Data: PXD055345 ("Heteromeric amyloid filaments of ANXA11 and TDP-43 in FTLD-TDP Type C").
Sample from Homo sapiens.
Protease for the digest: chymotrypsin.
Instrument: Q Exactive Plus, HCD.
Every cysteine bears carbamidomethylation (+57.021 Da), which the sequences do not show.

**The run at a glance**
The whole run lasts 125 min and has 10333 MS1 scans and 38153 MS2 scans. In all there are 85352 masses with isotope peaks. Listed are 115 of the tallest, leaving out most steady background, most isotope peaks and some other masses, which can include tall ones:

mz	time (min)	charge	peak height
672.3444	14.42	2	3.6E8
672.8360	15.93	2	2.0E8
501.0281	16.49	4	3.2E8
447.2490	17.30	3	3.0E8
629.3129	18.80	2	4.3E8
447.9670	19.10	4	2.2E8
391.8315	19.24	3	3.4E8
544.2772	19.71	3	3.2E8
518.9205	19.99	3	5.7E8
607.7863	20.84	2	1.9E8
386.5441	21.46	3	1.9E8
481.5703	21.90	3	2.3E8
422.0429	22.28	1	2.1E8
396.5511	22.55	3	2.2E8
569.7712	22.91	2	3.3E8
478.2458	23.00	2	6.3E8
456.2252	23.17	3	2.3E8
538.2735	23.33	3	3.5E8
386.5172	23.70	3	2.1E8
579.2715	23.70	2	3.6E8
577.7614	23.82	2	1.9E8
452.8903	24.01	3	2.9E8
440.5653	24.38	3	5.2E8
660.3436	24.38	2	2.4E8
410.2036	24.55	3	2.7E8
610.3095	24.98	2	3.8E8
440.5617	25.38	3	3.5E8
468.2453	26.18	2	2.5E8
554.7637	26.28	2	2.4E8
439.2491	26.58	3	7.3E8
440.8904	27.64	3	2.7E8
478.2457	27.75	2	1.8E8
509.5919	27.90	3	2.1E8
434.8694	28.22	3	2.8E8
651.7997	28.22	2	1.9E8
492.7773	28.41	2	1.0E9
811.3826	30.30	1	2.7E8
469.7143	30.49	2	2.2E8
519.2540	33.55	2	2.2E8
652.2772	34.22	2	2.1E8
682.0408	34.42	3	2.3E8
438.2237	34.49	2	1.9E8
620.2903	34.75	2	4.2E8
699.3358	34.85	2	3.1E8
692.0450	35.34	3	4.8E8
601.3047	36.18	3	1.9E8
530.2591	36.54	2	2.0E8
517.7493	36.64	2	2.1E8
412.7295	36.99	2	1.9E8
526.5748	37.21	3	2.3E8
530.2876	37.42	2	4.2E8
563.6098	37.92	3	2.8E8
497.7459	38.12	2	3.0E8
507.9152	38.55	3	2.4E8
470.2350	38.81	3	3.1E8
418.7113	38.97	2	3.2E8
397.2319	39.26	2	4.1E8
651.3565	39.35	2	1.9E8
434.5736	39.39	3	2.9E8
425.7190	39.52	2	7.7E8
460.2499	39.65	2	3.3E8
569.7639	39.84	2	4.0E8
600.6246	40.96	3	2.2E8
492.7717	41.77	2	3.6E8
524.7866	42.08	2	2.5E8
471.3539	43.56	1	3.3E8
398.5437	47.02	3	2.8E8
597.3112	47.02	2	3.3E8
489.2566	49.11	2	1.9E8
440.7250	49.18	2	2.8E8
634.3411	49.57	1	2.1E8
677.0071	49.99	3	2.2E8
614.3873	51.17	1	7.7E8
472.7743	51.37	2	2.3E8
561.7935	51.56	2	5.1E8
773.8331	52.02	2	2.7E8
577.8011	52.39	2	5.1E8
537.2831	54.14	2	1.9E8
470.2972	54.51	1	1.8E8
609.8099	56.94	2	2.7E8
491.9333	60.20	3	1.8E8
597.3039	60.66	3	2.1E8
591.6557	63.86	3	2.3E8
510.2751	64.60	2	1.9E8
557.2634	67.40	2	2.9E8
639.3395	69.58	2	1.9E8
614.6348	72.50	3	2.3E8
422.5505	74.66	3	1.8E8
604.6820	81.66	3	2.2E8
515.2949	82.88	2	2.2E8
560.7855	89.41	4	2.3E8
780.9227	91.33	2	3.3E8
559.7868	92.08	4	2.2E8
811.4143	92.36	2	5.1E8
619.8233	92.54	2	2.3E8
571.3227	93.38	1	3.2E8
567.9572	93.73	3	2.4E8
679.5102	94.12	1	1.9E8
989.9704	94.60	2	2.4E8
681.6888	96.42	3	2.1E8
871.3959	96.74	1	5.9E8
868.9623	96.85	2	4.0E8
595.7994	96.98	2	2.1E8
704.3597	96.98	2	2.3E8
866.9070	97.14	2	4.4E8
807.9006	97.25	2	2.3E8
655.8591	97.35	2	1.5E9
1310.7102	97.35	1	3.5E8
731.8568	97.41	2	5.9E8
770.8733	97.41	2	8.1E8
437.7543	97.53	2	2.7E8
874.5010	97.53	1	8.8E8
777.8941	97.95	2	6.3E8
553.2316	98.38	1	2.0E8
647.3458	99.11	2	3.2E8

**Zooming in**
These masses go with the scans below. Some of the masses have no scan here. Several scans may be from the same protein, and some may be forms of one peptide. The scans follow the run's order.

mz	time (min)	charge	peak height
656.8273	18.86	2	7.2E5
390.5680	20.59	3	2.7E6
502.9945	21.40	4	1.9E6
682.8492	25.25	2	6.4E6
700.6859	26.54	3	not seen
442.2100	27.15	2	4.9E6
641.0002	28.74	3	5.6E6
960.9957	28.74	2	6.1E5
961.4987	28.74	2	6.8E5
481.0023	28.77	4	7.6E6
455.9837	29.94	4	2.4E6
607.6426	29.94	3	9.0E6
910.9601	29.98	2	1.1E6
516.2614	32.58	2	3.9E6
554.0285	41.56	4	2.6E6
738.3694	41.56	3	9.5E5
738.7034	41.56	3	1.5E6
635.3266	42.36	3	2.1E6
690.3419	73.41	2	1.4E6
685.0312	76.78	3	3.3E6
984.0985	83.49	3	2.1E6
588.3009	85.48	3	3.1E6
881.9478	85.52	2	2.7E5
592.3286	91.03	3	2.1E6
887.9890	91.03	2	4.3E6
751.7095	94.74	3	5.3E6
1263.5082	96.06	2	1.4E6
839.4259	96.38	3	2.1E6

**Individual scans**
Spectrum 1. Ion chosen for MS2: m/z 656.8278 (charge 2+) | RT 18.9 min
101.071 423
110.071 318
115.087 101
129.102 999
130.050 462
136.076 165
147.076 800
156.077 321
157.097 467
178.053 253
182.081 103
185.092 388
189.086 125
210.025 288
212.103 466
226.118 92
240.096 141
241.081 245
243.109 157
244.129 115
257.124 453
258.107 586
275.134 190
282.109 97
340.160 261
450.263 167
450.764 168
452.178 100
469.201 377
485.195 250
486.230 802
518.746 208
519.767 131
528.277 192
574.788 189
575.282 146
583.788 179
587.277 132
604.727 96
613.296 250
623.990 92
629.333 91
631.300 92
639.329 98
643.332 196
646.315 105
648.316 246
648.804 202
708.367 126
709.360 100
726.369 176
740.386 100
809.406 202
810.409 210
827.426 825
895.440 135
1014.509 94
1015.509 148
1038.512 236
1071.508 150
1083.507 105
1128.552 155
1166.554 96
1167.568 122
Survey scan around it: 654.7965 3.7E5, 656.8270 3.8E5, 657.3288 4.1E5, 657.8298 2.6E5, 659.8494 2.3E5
Assignment: SPNGEKLTPNQQ, almost certain
From: Neural cell adhesion molecule 1 (NCAM1, P13591)
Peaks accounted for:
147.076,y1
275.134,y2
486.230,y4
587.277,y5
1014.509,y9
1128.552,y10
185.092,b2
485.195,b5
613.296,b6
726.369,b7
827.426,b8
1038.512,b10
519.767,b10++
583.788,b11++
130.050,y1-NH3
257.124,y2-H2O
258.107,y2-NH3
469.201,y4-NH3
282.109,b3-NH3
708.367,b7-H2O
709.360,b7-NH3
809.406,b8-H2O
810.409,b8-NH3
574.788,b11-H2O++
575.282,b11-NH3++
157.097,a2
648.316,p-NH3++
212.103,int. PN
243.109,int. NQ
340.160,int. PNQ
101.071,immonium Q

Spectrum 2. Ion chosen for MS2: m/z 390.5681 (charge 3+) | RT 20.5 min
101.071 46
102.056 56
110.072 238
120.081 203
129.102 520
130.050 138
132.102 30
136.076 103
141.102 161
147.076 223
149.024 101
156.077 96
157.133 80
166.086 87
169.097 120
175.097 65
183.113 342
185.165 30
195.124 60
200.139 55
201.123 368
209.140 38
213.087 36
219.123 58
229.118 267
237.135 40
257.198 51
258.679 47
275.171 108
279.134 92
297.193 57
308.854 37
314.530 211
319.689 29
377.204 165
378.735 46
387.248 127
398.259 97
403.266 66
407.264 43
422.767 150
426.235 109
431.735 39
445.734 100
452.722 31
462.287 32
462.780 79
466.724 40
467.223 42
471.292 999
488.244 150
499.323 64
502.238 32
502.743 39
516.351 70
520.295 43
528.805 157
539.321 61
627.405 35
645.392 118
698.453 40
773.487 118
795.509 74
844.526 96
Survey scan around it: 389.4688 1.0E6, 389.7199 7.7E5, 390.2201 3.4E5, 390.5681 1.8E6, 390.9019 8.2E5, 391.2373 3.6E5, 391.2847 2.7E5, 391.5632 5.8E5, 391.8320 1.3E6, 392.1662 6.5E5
Assignment: LDPAKEIKKQ, almost certain
From: Band 4.1-like protein 3 (EPB41L3, Q9Y2J2)
Peaks accounted for:
147.076,y1
275.171,y2
403.266,y3
516.351,y4
258.679,y4++
645.392,y5
773.487,y6
387.248,y6++
844.526,y7
422.767,y7++
471.292,y8++
314.530,y8+++
528.805,y9++
229.118,b2
130.050,y1-NH3
499.323,y4-NH3
378.735,y6-NH3++
462.287,y8-H2O++
462.780,y8-NH3++
520.295,y9-NH3++
201.123,a2
141.102,int. PA-CO
169.097,int. PA
200.139,int. AK
213.087,int. DP
257.198,int. KK
297.193,int. PAK
426.235,int. PAKE
539.321,int. PAKEI
101.071,immonium Q
102.056,immonium E

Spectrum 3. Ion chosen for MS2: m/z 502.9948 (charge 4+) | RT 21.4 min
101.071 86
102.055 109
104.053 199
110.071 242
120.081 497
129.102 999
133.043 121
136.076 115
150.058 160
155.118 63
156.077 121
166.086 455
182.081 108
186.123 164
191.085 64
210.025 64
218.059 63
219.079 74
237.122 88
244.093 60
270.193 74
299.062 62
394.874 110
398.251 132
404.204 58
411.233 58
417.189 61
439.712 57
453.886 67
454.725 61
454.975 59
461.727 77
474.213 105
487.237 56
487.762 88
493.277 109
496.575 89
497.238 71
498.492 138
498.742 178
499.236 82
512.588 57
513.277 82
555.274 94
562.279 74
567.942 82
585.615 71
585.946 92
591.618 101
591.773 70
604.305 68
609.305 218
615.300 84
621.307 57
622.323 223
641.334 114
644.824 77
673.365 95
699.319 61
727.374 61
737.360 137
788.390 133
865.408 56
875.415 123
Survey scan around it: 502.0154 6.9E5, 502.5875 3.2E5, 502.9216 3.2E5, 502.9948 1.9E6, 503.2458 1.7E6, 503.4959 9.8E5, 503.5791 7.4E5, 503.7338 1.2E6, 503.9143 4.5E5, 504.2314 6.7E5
Assignment: CGKAGPGAKGKDMEEGKAAF, almost certain
From: Neural cell adhesion molecule 1 (NCAM1, P13591)
Peaks accounted for:
166.086,y1
237.122,y2
493.277,y5
622.323,y6
591.773,y11++
512.588,y15+++
555.274,y17+++
218.059,b2
417.189,b4
474.213,b5
699.319,b8
567.942,b17+++
591.618,b18+++
615.300,b19+++
604.305,y6-H2O
788.390,y16-NH3++
133.043,a1
498.492,p-H2O++++
498.742,p-NH3++++
411.233,int. PGAKG
102.055,immonium E
104.053,immonium M
120.081,immonium F

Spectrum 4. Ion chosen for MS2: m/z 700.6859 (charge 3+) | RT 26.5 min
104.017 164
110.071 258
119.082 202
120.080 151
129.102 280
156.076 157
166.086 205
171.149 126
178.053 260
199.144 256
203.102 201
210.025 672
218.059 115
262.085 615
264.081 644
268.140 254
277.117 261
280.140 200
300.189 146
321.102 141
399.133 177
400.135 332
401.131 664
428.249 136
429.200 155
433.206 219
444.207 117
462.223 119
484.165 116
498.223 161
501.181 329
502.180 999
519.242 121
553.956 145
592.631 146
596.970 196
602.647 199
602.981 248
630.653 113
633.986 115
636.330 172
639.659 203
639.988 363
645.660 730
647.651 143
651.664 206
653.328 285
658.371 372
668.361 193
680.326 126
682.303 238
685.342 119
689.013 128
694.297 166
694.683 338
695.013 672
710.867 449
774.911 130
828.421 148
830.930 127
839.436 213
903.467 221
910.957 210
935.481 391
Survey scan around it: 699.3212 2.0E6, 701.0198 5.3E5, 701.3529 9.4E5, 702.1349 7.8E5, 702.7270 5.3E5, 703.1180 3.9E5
Assignment: AAHSTPVRREVTDKEQEF, highly likely
From: Band 4.1-like protein 3 (EPB41L3, Q9Y2J2)
Peaks accounted for:
166.086,y1
680.326,y5
910.957,y15++
653.328,y16+++
280.140,b3
710.867,b13++
774.911,b14++
839.436,b15++
903.467,b16++
277.117,y2-H2O
830.930,b15-NH3++
694.683,p-H2O+++
695.013,p-NH3+++
110.071,immonium H
120.080,immonium F

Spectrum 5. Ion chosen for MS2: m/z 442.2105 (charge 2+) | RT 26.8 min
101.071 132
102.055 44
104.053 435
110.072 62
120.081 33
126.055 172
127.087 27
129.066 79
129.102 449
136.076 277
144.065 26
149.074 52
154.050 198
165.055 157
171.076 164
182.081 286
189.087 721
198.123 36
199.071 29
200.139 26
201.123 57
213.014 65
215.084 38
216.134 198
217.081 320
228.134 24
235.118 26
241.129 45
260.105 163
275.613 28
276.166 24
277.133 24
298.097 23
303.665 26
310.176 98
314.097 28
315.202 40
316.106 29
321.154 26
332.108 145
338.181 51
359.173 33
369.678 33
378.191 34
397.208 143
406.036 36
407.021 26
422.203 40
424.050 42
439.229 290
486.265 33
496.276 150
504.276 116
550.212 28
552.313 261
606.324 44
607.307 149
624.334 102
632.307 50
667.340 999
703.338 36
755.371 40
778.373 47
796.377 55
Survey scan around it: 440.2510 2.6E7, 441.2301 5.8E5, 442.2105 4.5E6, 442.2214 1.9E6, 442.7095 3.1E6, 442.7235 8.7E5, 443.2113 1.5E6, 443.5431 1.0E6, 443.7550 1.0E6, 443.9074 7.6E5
Assignment: SEDITRY, almost certain
From: Band 4.1-like protein 3 (EPB41L3, Q9Y2J2)
Peaks accounted for:
182.081,y1
338.181,y2
439.229,y3
552.313,y4
667.340,y5
796.377,y6
217.081,b2
332.108,b3
321.154,y2-NH3
422.203,y3-NH3
778.373,y6-H2O
199.071,b2-H2O
314.097,b3-H2O
189.087,a2
486.265,int. DITR
102.055,immonium E
136.076,immonium Y
Likely interfering peptide: GAMQVSKY (2+), giving b2 129.066, b3 260.105, y2 310.176, y3 397.208, y4 496.276, y5 624.334, y6 755.371

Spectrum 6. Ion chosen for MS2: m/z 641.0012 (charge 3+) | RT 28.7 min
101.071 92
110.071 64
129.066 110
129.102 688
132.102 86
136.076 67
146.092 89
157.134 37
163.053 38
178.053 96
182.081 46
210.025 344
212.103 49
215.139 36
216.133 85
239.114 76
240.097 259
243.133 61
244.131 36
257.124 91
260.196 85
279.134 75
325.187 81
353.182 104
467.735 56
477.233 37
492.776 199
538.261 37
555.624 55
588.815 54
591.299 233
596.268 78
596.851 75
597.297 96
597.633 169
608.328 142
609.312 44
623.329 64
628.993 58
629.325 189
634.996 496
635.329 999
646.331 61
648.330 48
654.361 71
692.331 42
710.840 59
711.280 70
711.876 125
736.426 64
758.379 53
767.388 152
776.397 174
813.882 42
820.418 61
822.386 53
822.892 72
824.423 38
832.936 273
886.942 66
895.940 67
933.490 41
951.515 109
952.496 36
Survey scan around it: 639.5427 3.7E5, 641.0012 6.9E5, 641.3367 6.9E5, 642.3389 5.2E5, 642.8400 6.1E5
Assignment: QQLEDDKLSQKSSSSKL, almost certain
From: Band 4.1-like protein 3 (EPB41L3, Q9Y2J2)
Peaks accounted for:
132.102,y1
260.196,y2
608.328,y6
736.426,y7
951.515,y9
596.851,y11++
654.361,y12++
711.876,y13++
776.397,y14++
832.936,y15++
555.624,y15+++
257.124,b2
591.299,y6-NH3
933.490,y9-H2O
767.388,y14-H2O++
824.423,y15-NH3++
239.114,b2-H2O
240.097,b2-NH3
353.182,b3-NH3
596.268,b5-H2O
477.233,b8-NH3++
648.330,b11-H2O++
692.331,b12-NH3++
822.386,b15-H2O++
822.892,b15-NH3++
886.942,b16-NH3++
101.071,a1
634.996,p-H2O+++
635.329,p-NH3+++
215.139,int. LE-CO
216.133,int. KS
243.133,int. LE
244.131,int. DK

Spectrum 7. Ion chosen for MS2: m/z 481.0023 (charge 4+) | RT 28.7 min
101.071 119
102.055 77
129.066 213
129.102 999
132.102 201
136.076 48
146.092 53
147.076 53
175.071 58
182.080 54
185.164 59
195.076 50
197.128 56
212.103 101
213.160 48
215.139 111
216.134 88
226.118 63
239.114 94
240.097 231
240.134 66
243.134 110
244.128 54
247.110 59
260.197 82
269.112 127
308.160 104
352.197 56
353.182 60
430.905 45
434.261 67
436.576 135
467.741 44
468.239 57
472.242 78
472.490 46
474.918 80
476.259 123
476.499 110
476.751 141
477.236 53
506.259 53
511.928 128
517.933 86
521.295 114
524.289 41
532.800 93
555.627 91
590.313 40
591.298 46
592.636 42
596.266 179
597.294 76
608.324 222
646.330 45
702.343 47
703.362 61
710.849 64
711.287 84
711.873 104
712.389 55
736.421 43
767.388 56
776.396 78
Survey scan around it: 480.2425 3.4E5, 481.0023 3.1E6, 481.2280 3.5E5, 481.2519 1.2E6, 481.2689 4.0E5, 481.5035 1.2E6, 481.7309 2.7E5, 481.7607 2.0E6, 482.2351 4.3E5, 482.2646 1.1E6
Same neutral mass as scan 6, at another charge and at about the same time. Shared peaks include that scan's y1, y2, y6, y7, y13++, y14++ and y15+++.
Assignment: QQLEDDKLSQKSSSSKL, almost certain
From: Band 4.1-like protein 3 (EPB41L3, Q9Y2J2)
Peaks accounted for:
132.102,y1
260.197,y2
434.261,y4
521.295,y5
608.324,y6
736.421,y7
476.259,y9++
532.800,y10++
436.576,y12+++
711.873,y13++
474.918,y13+++
776.396,y14++
517.933,y14+++
555.627,y15+++
590.313,y6-H2O
591.298,y6-NH3
467.741,y9-NH3++
524.289,y10-NH3++
703.362,y13-NH3++
767.388,y14-H2O++
239.114,b2-H2O
240.097,b2-NH3
352.197,b3-H2O
353.182,b3-NH3
596.266,b5-H2O
711.287,b6-H2O
477.236,b8-NH3++
101.071,a1
476.499,p-H2O++++
147.076,int. SS-CO
175.071,int. SS
215.139,int. LE-CO
216.134,int. KS
243.134,int. LE
244.128,int. DK
472.242,int. DDKL
102.055,immonium E
476.751,p-H2O++++ M+1

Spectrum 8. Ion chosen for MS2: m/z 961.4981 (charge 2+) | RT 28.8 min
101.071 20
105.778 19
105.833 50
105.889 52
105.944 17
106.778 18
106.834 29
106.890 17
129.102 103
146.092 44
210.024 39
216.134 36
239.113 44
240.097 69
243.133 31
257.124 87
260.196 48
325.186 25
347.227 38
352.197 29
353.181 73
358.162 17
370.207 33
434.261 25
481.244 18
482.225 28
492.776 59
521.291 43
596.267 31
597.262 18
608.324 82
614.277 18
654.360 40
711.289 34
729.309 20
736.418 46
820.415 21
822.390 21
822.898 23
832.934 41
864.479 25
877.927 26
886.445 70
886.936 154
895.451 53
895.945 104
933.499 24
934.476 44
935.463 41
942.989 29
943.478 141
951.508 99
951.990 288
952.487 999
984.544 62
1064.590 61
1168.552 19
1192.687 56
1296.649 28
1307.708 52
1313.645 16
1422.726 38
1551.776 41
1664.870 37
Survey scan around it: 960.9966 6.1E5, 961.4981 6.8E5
Assignment: QQLEDDKLSQKSSSSKL isolated at M+1, almost certain
From: Band 4.1-like protein 3 (EPB41L3, Q9Y2J2)
Peaks accounted for:
260.196,y2
347.227,y3
434.261,y4
521.291,y5
608.324,y6
736.418,y7
864.479,y8
951.508,y9
1064.590,y10
1192.687,y11
1307.708,y12
654.360,y12++
1422.726,y13
1551.776,y14
1664.870,y15
832.934,y15++
257.124,b2
370.207,b3
614.277,b5
729.309,b6
895.451,b16++
933.499,y9-H2O
934.476,y9-NH3
239.113,b2-H2O
240.097,b2-NH3
352.197,b3-H2O
353.181,b3-NH3
481.244,b4-H2O
482.225,b4-NH3
596.267,b5-H2O
711.289,b6-H2O
1168.552,b10-NH3
1296.649,b11-NH3
822.390,b15-H2O++
822.898,b15-NH3++
886.445,b16-H2O++
886.936,b16-NH3++
101.071,a1
951.990,p-H2O++
952.487,p-NH3++
216.134,int. KS
243.133,int. LE
358.162,int. LED
895.945,b16++ M+1

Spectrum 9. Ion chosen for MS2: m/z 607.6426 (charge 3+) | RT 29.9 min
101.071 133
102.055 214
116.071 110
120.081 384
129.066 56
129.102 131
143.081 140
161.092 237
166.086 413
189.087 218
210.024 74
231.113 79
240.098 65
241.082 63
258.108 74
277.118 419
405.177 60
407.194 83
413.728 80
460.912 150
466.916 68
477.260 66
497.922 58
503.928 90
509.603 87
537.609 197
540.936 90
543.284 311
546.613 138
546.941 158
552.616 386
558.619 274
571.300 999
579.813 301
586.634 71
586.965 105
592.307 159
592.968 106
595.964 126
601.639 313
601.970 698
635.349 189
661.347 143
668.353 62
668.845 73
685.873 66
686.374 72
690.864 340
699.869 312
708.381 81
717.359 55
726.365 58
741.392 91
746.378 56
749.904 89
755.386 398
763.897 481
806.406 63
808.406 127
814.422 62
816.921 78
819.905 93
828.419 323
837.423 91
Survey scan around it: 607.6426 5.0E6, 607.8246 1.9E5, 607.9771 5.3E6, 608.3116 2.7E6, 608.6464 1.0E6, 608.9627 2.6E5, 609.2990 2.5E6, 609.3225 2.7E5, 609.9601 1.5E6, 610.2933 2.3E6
Compared with scan 4, the neutral mass is about 279.13 Da lighter. The peaks in common include that scan's y1. Moved by the same mass, divided by the ion's charge: that scan's b13++ to 571.300 (b10++ here), b14++ to 635.349 (b11++ here), b15++ to 699.869 (b12++ here), b16++ to 763.897 (b13++ here).
Assignment: STPVRREVTDKEQEF, almost certain
From: Band 4.1-like protein 3 (EPB41L3, Q9Y2J2)
Peaks accounted for:
166.086,y1
816.921,y13++
189.087,b2
413.728,b7++
571.300,b10++
635.349,b11++
699.869,b12++
763.897,b13++
828.419,b14++
277.118,y2-H2O
405.177,y3-H2O
808.406,y13-NH3++
690.864,b12-H2O++
755.386,b13-NH3++
819.905,b14-NH3++
161.092,a2
601.639,p-H2O+++
601.970,p-NH3+++
240.098,int. EQ-H2O
258.108,int. EQ
101.071,immonium Q
102.055,immonium E
120.081,immonium F

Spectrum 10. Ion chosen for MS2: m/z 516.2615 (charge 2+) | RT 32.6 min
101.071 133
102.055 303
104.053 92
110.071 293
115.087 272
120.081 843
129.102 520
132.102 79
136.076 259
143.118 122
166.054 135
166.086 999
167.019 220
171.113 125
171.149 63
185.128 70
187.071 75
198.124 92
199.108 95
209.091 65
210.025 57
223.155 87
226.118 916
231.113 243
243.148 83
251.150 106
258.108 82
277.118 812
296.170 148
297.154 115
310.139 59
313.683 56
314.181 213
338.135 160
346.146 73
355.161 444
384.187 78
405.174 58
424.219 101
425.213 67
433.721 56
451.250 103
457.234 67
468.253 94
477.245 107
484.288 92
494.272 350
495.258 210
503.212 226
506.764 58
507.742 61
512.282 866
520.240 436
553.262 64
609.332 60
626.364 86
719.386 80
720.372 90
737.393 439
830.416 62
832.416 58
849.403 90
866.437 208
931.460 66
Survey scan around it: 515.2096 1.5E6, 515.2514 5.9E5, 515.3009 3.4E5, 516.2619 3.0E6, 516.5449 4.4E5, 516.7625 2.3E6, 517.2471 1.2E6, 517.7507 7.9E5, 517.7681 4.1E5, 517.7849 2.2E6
Assignment: KNAPTPQEF, almost certain
From: Neural cell adhesion molecule 1 (NCAM1, P13591)
Peaks accounted for:
166.086,y1
520.240,y4
243.148,b2
314.181,b3
512.282,b5
609.332,b6
737.393,b7
866.437,b8
433.721,b8++
277.118,y2-H2O
405.174,y3-H2O
503.212,y4-NH3
226.118,b2-NH3
296.170,b3-H2O
297.154,b3-NH3
494.272,b5-H2O
495.258,b5-NH3
719.386,b7-H2O
720.372,b7-NH3
849.403,b8-NH3
425.213,b8-NH3++
484.288,a5
507.742,p-NH3++
171.113,int. PT-CO
199.108,int. PT
258.108,int. QE
355.161,int. PQE
384.187,int. NAPT
424.219,int. PTPQ
553.262,int. PTPQE
101.071,immonium Q
102.055,immonium E
120.081,immonium F

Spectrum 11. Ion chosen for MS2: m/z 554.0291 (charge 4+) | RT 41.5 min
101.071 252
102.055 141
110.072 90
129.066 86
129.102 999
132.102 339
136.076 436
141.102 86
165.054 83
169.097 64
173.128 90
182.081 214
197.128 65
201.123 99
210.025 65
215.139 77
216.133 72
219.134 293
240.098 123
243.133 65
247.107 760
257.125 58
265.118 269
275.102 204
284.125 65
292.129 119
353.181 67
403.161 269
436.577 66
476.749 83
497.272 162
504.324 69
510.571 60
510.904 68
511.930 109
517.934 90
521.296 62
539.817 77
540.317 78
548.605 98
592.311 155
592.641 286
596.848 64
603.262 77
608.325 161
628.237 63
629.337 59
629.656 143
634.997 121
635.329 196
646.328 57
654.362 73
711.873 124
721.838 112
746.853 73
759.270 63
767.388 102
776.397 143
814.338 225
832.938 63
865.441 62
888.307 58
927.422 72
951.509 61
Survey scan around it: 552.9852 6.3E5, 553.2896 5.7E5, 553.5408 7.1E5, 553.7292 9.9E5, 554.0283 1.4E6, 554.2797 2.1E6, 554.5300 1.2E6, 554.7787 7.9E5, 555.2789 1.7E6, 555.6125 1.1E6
Against scan 6, this peptide measures about 292.11 Da heavier. Shared peaks include that scan's y1, y6, y9, y11++, y12++, y13++, y14++ and y15++.
Assignment: EYQQLEDDKLSQKSSSSKL, almost certain
From: Band 4.1-like protein 3 (EPB41L3, Q9Y2J2)
Peaks accounted for:
132.102,y1
521.296,y5
608.325,y6
951.509,y9
596.848,y11++
654.362,y12++
436.577,y12+++
711.873,y13++
776.397,y14++
517.934,y14+++
832.938,y15++
767.388,y14-H2O++
275.102,b2-H2O
403.161,b3-H2O
102.055,a1
265.118,a2
101.071,immonium Q
136.076,immonium Y

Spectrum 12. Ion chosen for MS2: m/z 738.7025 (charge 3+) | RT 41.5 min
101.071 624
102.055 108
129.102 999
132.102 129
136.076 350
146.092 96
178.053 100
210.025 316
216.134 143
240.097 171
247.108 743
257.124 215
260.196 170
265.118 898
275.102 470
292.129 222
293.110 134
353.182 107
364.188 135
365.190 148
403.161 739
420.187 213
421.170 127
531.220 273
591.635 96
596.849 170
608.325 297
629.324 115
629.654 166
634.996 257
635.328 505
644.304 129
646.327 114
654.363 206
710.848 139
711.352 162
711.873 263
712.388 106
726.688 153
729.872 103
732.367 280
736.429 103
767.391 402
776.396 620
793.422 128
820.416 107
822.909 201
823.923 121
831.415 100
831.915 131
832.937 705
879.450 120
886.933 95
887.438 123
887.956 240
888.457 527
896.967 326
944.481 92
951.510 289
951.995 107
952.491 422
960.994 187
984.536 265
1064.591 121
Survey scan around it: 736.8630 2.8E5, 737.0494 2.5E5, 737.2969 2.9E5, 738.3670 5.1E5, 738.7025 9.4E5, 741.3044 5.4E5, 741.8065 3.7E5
Assignment: EYQQLEDDKLSQKSSSSKL isolated at M+1, almost certain
From: Band 4.1-like protein 3 (EPB41L3, Q9Y2J2)
Peaks accounted for:
132.102,y1
260.196,y2
608.325,y6
951.510,y9
1064.591,y10
596.849,y11++
654.363,y12++
711.873,y13++
776.396,y14++
832.937,y15++
896.967,y16++
960.994,y17++
293.110,b2
421.170,b3
767.391,y14-H2O++
823.923,y15-H2O++
887.956,y16-H2O++
888.457,y16-NH3++
951.995,y17-H2O++
952.491,y17-NH3++
275.102,b2-H2O
403.161,b3-H2O
531.220,b4-H2O
644.304,b5-H2O
102.055,a1
265.118,a2
732.367,p-H2O+++
216.134,int. KS
257.124,int. QQ
292.129,int. YQ
420.187,int. YQQ
101.071,immonium Q
136.076,immonium Y

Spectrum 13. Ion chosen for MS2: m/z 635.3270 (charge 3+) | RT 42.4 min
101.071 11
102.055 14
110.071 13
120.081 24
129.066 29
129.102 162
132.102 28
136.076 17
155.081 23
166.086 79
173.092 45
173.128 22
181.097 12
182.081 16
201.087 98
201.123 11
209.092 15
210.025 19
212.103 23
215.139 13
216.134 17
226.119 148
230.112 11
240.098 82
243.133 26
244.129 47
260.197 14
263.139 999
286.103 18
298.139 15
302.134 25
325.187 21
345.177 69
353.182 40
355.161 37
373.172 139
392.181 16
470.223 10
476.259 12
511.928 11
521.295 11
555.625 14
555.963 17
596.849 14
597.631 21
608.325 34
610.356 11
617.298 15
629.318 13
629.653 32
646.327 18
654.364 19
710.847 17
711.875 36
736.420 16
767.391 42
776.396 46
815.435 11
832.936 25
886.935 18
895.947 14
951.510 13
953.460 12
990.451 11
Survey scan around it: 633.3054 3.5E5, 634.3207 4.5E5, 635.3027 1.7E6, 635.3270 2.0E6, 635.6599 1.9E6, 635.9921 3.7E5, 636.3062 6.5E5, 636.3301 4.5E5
Relative to scan 7, the neutral mass is about 17.02 Da lighter. Recurring here: scan 7's y2, y5, y6, y7, y9++, y13++, y14++ and y15+++.
Assignment: (pyro)-QQLEDDKLSQKSSSSKL, almost certain
From: Band 4.1-like protein 3 (EPB41L3, Q9Y2J2)
Peaks accounted for:
132.102,y1
260.197,y2
521.295,y5
608.325,y6
736.420,y7
951.510,y9
476.259,y9++
596.849,y11++
654.364,y12++
711.875,y13++
776.396,y14++
832.936,y15++
555.625,y15+++
240.098,b2
353.182,b3
953.460,b8
886.935,b16++
767.391,y14-H2O++
212.103,a2
325.187,a3
629.318,p-H2O+++
629.653,p-NH3+++
101.071,immonium Q
102.055,immonium E
555.963,y15+++ M+1

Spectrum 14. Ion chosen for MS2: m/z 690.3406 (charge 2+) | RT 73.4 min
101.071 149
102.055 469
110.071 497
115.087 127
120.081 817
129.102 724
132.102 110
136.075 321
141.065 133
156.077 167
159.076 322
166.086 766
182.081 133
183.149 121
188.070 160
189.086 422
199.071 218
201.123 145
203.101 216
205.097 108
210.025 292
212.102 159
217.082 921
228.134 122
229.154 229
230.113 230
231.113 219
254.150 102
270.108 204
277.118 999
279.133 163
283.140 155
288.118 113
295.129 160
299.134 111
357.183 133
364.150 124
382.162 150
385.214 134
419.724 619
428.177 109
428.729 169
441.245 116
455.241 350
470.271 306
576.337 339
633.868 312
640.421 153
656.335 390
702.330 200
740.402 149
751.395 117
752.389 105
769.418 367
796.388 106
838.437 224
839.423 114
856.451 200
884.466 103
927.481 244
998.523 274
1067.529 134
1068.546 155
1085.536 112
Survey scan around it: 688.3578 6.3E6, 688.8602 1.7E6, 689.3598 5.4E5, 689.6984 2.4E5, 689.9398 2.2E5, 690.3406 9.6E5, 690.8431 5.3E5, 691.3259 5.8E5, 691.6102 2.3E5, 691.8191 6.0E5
Assignment: NGKGLGEISAASEF, almost certain
From: Neural cell adhesion molecule 1 (NCAM1, P13591)
Peaks accounted for:
166.086,y1
295.129,y2
382.162,y3
470.271,b5
656.335,b7
769.418,b8
385.214,b8++
856.451,b9
428.729,b9++
927.481,b10
998.523,b11
277.118,y2-H2O
364.150,y3-H2O
283.140,b3-NH3
752.389,b8-NH3
838.437,b9-H2O
839.423,b9-NH3
419.724,b9-H2O++
455.241,b10-H2O++
141.065,int. SA-H2O
159.076,int. SA
189.086,int. SE-CO
199.071,int. SE-H2O
201.123,int. IS
212.102,int. SAA-H2O
217.082,int. SE
228.134,int. GLG
230.113,int. SAA
270.108,int. ASE-H2O
288.118,int. ASE
102.055,immonium E
120.081,immonium F

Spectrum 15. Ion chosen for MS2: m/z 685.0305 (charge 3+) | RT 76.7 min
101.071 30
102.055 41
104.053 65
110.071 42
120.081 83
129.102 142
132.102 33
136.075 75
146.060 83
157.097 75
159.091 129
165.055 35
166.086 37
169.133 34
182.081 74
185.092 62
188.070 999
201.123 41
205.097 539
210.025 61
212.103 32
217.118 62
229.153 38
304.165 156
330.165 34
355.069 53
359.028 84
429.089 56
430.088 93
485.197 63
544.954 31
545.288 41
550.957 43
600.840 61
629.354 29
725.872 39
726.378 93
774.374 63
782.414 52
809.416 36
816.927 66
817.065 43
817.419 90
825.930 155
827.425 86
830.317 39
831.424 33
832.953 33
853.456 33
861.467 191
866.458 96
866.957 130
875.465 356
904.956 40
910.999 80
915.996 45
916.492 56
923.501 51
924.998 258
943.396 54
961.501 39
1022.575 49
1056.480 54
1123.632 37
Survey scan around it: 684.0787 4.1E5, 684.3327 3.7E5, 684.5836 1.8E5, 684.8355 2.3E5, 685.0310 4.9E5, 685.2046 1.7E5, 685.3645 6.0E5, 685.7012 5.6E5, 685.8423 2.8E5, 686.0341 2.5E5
Compared with scan 1, the neutral mass is about 740.43 Da heavier. Shared peaks include that scan's b2, b5, b7 and b8.
Assignment: SPNGEKLTPNQQRISVVW, almost certain
From: Neural cell adhesion molecule 1 (NCAM1, P13591)
Peaks accounted for:
205.097,y1
304.165,y2
185.092,b2
485.197,b5
726.378,b7
827.425,b8
725.872,b13++
782.414,b14++
825.930,b15++
875.465,b16++
924.998,b17++
809.416,b8-H2O
816.927,b15-H2O++
817.419,b15-NH3++
866.458,b16-H2O++
866.957,b16-NH3++
915.996,b17-H2O++
916.492,b17-NH3++
157.097,a2
201.123,int. IS
212.103,int. PN
101.071,immonium Q
102.055,immonium E
159.091,immonium W

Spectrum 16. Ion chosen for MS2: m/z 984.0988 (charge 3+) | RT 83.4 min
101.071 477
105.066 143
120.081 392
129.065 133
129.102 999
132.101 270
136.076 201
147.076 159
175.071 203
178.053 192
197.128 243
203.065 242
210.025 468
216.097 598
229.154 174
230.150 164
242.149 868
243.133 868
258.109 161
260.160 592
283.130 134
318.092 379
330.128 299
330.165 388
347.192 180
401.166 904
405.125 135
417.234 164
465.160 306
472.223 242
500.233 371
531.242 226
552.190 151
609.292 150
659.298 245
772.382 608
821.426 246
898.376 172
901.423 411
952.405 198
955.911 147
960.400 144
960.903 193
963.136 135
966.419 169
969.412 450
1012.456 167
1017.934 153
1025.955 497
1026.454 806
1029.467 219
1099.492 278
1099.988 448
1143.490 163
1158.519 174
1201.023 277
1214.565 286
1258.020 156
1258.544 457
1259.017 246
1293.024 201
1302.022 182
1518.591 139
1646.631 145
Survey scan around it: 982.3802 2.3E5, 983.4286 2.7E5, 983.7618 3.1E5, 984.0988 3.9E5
Assignment: TKDGEQIEQEEDDEKYIFSDDSSQL isolated at M+2, almost certain
From: Neural cell adhesion molecule 1 (NCAM1, P13591)
Peaks accounted for:
132.101,y1
260.160,y2
347.192,y3
898.376,y8
960.400,y16++
230.150,b2
531.242,b5
659.298,b6
772.382,b7
901.423,b8
1158.519,b10
969.412,b16++
1025.955,b17++
1099.492,b18++
1258.020,b21++
242.149,y2-H2O
243.133,y2-NH3
330.165,y3-NH3
1201.023,y20-NH3++
1012.456,b9-NH3
960.903,b16-NH3++
1293.024,b22-NH3++
318.092,int. SDD
405.125,int. SDDS
465.160,int. FSDD
500.233,int. EQIE
101.071,immonium Q
120.081,immonium F
136.076,immonium Y
1026.454,b17++ M+1
1099.988,b18++ M+1

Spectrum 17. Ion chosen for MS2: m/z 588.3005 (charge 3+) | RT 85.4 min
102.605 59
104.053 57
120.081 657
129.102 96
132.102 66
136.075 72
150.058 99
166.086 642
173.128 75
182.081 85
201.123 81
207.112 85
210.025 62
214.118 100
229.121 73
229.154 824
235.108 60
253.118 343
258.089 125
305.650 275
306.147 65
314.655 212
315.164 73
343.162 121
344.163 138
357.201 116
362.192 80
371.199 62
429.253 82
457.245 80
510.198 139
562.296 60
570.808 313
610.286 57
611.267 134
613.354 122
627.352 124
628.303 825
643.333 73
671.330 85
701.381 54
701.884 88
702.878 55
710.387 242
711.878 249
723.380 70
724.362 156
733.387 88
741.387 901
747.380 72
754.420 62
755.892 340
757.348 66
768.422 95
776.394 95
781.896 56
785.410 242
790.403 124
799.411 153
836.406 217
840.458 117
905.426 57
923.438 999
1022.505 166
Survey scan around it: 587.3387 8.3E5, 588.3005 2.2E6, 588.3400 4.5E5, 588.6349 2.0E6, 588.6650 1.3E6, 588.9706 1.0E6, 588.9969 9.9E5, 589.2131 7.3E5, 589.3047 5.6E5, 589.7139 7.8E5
Assignment: QLRDDIVSGRLPCSF, almost certain
From: Band 4.1-like protein 3 (EPB41L3, Q9Y2J2)
Peaks accounted for:
166.086,y1
253.118,y2
510.198,y4
836.406,y7
923.438,y8
1022.505,y9
628.303,b5
314.655,b5++
741.387,b6
371.199,b6++
840.458,b7
570.808,b10++
627.352,b11++
755.892,b13++
799.411,b14++
235.108,y2-H2O
905.426,y8-H2O
305.650,b5-H2O++
723.380,b6-H2O
724.362,b6-NH3
362.192,b6-H2O++
562.296,b10-NH3++
747.380,b13-NH3++
790.403,b14-H2O++
258.089,int. PC
120.081,immonium F

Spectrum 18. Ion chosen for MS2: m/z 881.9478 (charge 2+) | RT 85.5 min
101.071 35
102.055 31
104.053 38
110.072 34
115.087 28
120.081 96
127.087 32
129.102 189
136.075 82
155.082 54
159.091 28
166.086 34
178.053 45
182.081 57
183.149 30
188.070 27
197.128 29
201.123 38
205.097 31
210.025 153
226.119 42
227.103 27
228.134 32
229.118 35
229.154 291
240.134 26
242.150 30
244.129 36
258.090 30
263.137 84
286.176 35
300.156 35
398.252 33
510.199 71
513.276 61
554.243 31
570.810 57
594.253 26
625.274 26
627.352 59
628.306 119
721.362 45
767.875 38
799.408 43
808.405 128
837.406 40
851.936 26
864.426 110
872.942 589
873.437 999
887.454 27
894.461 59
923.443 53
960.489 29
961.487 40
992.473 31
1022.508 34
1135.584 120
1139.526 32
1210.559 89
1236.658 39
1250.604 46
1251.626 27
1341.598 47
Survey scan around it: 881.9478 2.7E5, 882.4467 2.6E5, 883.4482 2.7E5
Same neutral mass as scan 17, at another charge and at about the same time. Recurring here: scan 17's b5, b10++, b11++, b14++, y1, y4, y8 and y9.
Assignment: QLRDDIVSGRLPCSF, almost certain
From: Band 4.1-like protein 3 (EPB41L3, Q9Y2J2)
Peaks accounted for:
166.086,y1
510.199,y4
923.443,y8
1022.508,y9
1135.584,y10
242.150,b2
398.252,b3
513.276,b4
628.306,b5
570.810,b10++
627.352,b11++
799.408,b14++
101.071,a1
872.942,p-H2O++
873.437,p-NH3++
201.123,int. DI-CO
226.119,int. VSG-H2O
229.118,int. DI
244.129,int. VSG
258.090,int. PC
120.081,immonium F

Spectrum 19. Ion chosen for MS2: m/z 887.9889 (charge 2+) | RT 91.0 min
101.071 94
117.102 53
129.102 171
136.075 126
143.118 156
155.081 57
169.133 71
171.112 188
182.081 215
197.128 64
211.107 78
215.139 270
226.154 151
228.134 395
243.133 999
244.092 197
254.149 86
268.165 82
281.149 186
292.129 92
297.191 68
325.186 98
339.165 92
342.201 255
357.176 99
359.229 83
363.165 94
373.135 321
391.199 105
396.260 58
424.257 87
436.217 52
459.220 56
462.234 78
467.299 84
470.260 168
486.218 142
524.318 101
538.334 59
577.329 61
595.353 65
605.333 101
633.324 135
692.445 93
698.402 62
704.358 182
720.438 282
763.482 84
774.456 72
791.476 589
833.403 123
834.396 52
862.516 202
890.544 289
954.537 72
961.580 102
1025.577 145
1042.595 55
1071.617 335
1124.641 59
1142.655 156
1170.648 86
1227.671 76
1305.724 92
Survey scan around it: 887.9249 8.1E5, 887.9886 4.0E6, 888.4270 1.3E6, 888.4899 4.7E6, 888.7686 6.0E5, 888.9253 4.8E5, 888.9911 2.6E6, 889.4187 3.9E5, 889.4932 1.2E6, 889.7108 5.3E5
Assignment: LEVQYAPKLQGPVAVY, almost certain
From: Neural cell adhesion molecule 1 (NCAM1, P13591)
Peaks accounted for:
182.081,y1
281.149,y2
605.333,y6
1071.617,y10
1142.655,y11
1305.724,y12
243.133,b2
342.201,b3
470.260,b4
633.324,b5
704.358,b6
1042.595,b9
1170.648,b10
1227.671,b11
215.139,a2
254.149,int. GPV
268.165,int. PVA
297.191,int. APK
325.186,int. GPVA
339.165,int. EVQ-H2O
357.176,int. EVQ
363.165,int. QYA
391.199,int. VQY
462.234,int. VQYA
467.299,int. PKLQ
524.318,int. PKLQG
101.071,immonium Q
136.075,immonium Y

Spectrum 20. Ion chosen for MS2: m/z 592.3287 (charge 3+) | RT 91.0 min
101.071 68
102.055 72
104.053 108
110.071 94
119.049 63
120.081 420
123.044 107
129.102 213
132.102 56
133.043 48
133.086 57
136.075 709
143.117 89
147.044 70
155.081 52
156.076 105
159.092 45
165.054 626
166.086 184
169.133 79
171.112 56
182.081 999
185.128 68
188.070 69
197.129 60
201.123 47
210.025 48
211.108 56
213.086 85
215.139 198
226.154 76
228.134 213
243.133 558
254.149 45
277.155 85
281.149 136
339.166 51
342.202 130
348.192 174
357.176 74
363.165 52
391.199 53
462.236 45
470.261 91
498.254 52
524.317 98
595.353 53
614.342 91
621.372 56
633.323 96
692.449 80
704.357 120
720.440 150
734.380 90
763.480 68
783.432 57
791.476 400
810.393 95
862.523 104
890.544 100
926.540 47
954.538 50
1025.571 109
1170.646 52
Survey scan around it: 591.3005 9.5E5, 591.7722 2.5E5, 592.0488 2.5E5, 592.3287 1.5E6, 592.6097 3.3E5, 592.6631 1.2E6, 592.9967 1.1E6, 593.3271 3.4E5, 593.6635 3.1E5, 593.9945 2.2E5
Same neutral mass as scan 19, at another charge and at about the same time. Shared peaks include scan 19's b2, b3, b4, b5, b6, b10, y1 and y2.
Assignment: LEVQYAPKLQGPVAVY, almost certain
From: Neural cell adhesion molecule 1 (NCAM1, P13591)
Peaks accounted for:
182.081,y1
281.149,y2
243.133,b2
342.202,b3
470.261,b4
633.323,b5
704.357,b6
1170.646,b10
614.342,b11++
1025.571,b9-NH3
215.139,a2
254.149,int. GPV
339.166,int. EVQ-H2O
357.176,int. EVQ
363.165,int. QYA
391.199,int. VQY
462.236,int. VQYA
524.317,int. PKLQG
621.372,int. PKLQGP
101.071,immonium Q
102.055,immonium E
136.075,immonium Y

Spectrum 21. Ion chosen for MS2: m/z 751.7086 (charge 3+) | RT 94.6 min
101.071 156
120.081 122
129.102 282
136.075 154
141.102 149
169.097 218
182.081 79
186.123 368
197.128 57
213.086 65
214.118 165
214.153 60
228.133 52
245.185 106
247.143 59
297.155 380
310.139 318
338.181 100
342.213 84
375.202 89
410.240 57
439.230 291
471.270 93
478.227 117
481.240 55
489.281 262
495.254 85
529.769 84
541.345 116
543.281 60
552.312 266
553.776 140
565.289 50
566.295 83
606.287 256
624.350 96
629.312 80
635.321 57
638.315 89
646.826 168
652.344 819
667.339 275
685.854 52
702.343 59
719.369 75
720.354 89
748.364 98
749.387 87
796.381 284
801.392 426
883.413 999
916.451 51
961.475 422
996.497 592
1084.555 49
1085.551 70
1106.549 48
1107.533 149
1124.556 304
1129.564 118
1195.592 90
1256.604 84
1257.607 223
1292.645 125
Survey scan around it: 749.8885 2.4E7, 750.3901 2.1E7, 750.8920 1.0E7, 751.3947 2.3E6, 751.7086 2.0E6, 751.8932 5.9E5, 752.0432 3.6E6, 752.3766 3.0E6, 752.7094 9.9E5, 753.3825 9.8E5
Compared with scan 5, the neutral mass is about 1369.70 Da heavier. Recurring here: that scan's y1, y2, y3, y4, y5 and y6.
Assignment: NVKFYPPDPAQLSEDITRY, almost certain
From: Band 4.1-like protein 3 (EPB41L3, Q9Y2J2)
Peaks accounted for:
182.081,y1
338.181,y2
439.230,y3
552.312,y4
667.339,y5
796.381,y6
883.413,y7
996.497,y8
1124.556,y9
1195.592,y10
1292.645,y11
646.826,y11++
801.392,y14++
214.118,b2
342.213,b3
489.281,b4
652.344,b5
375.202,b6++
961.475,b8
481.240,b8++
529.769,b9++
1129.564,b10
565.289,b10++
629.312,b11++
685.854,b12++
1106.549,y9-H2O
1107.533,y9-NH3
553.776,y9-H2O++
638.315,y11-NH3++
471.270,b4-H2O
635.321,b5-NH3
186.123,a2
624.350,a5
141.102,int. PA-CO
169.097,int. PA
213.086,int. PD
297.155,int. PAQ
310.139,int. PPD
410.240,int. PAQL
478.227,int. PPDPA
606.287,int. PPDPAQ
101.071,immonium Q
120.081,immonium F
136.075,immonium Y

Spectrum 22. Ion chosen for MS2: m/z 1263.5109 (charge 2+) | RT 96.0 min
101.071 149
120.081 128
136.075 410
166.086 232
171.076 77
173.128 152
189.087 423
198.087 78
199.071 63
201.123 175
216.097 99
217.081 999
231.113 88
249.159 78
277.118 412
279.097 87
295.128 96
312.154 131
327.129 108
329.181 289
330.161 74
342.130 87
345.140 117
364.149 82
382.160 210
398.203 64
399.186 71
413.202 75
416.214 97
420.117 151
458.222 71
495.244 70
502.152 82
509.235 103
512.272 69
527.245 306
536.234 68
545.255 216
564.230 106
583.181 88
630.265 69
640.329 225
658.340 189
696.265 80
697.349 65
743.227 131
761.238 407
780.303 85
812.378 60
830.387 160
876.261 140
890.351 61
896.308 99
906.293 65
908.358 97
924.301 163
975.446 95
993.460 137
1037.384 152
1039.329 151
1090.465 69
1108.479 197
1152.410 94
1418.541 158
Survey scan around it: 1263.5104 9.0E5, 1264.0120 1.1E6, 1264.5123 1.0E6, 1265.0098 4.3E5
Assignment: TVQSELGDYDPDECGSDYISEF, almost certain
From: Band 4.1-like protein 3 (EPB41L3, Q9Y2J2)
Peaks accounted for:
166.086,y1
295.128,y2
382.160,y3
495.244,y4
1418.541,y12
201.123,b2
329.181,b3
416.214,b4
545.255,b5
658.340,b6
830.387,b8
1108.479,b10
277.118,y2-H2O
364.149,y3-H2O
312.154,b3-NH3
398.203,b4-H2O
399.186,b4-NH3
527.245,b5-H2O
640.329,b6-H2O
697.349,b7-H2O
812.378,b8-H2O
975.446,b9-H2O
1090.465,b10-H2O
173.128,a2
189.087,int. SE-CO
198.087,int. QS-H2O
199.071,int. SE-H2O
216.097,int. QS
217.081,int. SE
279.097,int. DY
327.129,int. QSE-H2O
342.130,int. PDE
345.140,int. QSE
420.117,int. CGSD
458.222,int. QSEL
101.071,immonium Q
120.081,immonium F
136.075,immonium Y

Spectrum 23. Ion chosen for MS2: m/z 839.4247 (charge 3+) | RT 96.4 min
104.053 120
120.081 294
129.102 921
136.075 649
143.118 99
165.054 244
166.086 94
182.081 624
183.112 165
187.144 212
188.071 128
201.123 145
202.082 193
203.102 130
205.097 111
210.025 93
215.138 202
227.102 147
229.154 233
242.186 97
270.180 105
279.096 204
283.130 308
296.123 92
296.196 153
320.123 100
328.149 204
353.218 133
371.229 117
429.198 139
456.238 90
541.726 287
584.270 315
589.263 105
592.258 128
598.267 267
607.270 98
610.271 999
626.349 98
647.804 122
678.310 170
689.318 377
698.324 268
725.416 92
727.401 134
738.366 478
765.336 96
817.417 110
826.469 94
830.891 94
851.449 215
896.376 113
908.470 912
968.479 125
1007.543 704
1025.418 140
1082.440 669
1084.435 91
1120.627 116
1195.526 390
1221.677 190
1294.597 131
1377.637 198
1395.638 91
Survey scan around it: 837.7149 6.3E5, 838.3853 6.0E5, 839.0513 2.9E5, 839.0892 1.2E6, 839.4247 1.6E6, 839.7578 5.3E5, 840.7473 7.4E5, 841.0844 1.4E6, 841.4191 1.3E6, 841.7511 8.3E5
Assignment: YDAKEASMEGIVTIVGLKPETTY isolated at M+1, almost certain
From: Neural cell adhesion molecule 1 (NCAM1, P13591)
Peaks accounted for:
182.081,y1
283.130,y2
610.271,y5
738.366,y6
851.449,y7
908.470,y8
1007.543,y9
1120.627,y10
1221.677,y11
279.096,b2
607.270,b5
678.310,b6
765.336,b7
896.376,b8
1025.418,b9
1082.440,b10
541.726,b10++
1195.526,b11
598.267,b11++
1294.597,b12
647.804,b12++
1395.638,b13
698.324,b13++
592.258,y5-H2O
589.263,b5-H2O
1377.637,b13-H2O
689.318,b13-H2O++
183.112,int. VT-H2O
187.144,int. TI-CO
201.123,int. VT
203.102,int. TT
215.138,int. TI
227.102,int. PE
242.186,int. LK
270.180,int. GIV
328.149,int. PET
371.229,int. GIVT
429.198,int. PETT
104.053,immonium M
136.075,immonium Y

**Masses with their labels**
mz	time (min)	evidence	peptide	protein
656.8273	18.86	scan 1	SPNGEKLTPNQQ	NCAM1
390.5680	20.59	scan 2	LDPAKEIKKQ	EPB41L3
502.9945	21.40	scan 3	CGKAGPGAKGKDMEEGKAAF	NCAM1
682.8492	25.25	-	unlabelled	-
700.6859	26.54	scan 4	AAHSTPVRREVTDKEQEF	EPB41L3
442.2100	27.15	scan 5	SEDITRY	EPB41L3
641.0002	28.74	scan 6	QQLEDDKLSQKSSSSKL	EPB41L3
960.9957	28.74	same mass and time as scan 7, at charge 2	QQLEDDKLSQKSSSSKL	EPB41L3
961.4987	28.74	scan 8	QQLEDDKLSQKSSSSKL isolated at M+1	EPB41L3
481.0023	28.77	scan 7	QQLEDDKLSQKSSSSKL	EPB41L3
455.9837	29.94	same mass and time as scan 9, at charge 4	STPVRREVTDKEQEF	EPB41L3
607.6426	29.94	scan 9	STPVRREVTDKEQEF	EPB41L3
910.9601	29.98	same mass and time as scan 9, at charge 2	STPVRREVTDKEQEF	EPB41L3
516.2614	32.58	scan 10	KNAPTPQEF	NCAM1
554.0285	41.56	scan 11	EYQQLEDDKLSQKSSSSKL	EPB41L3
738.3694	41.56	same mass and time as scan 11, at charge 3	EYQQLEDDKLSQKSSSSKL	EPB41L3
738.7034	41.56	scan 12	EYQQLEDDKLSQKSSSSKL isolated at M+1	EPB41L3
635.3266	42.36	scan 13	(pyro)-QQLEDDKLSQKSSSSKL	EPB41L3
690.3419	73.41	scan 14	NGKGLGEISAASEF	NCAM1
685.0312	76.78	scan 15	SPNGEKLTPNQQRISVVW	NCAM1
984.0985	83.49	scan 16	TKDGEQIEQEEDDEKYIFSDDSSQL isolated at M+2	NCAM1
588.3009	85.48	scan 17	QLRDDIVSGRLPCSF	EPB41L3
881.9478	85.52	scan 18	QLRDDIVSGRLPCSF	EPB41L3
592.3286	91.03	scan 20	LEVQYAPKLQGPVAVY	NCAM1
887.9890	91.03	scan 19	LEVQYAPKLQGPVAVY	NCAM1
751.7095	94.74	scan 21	NVKFYPPDPAQLSEDITRY	EPB41L3
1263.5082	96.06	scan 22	TVQSELGDYDPDECGSDYISEF	EPB41L3
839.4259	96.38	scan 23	YDAKEASMEGIVTIVGLKPETTY isolated at M+1	NCAM1

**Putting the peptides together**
- Scans 1, 3, 10, 14, 15, 16, 19, 20 and 23: 8 peptides of Neural cell adhesion molecule 1 (NCAM1, P13591). These scans cover residues 56-73, 121-129, 248-272, 410-425, 560-582, 590-603 and 760-779 of its 858 residues.
- Scans 2, 4, 5, 6, 7, 8, 9, 11, 12, 13, 17, 18, 21 and 22: 9 peptides of Band 4.1-like protein 3 (EPB41L3, Q9Y2J2). These scans cover residues 52-69, 78-96, 165-174, 185-203, 208-222 and 232-253 of its 1087 residues.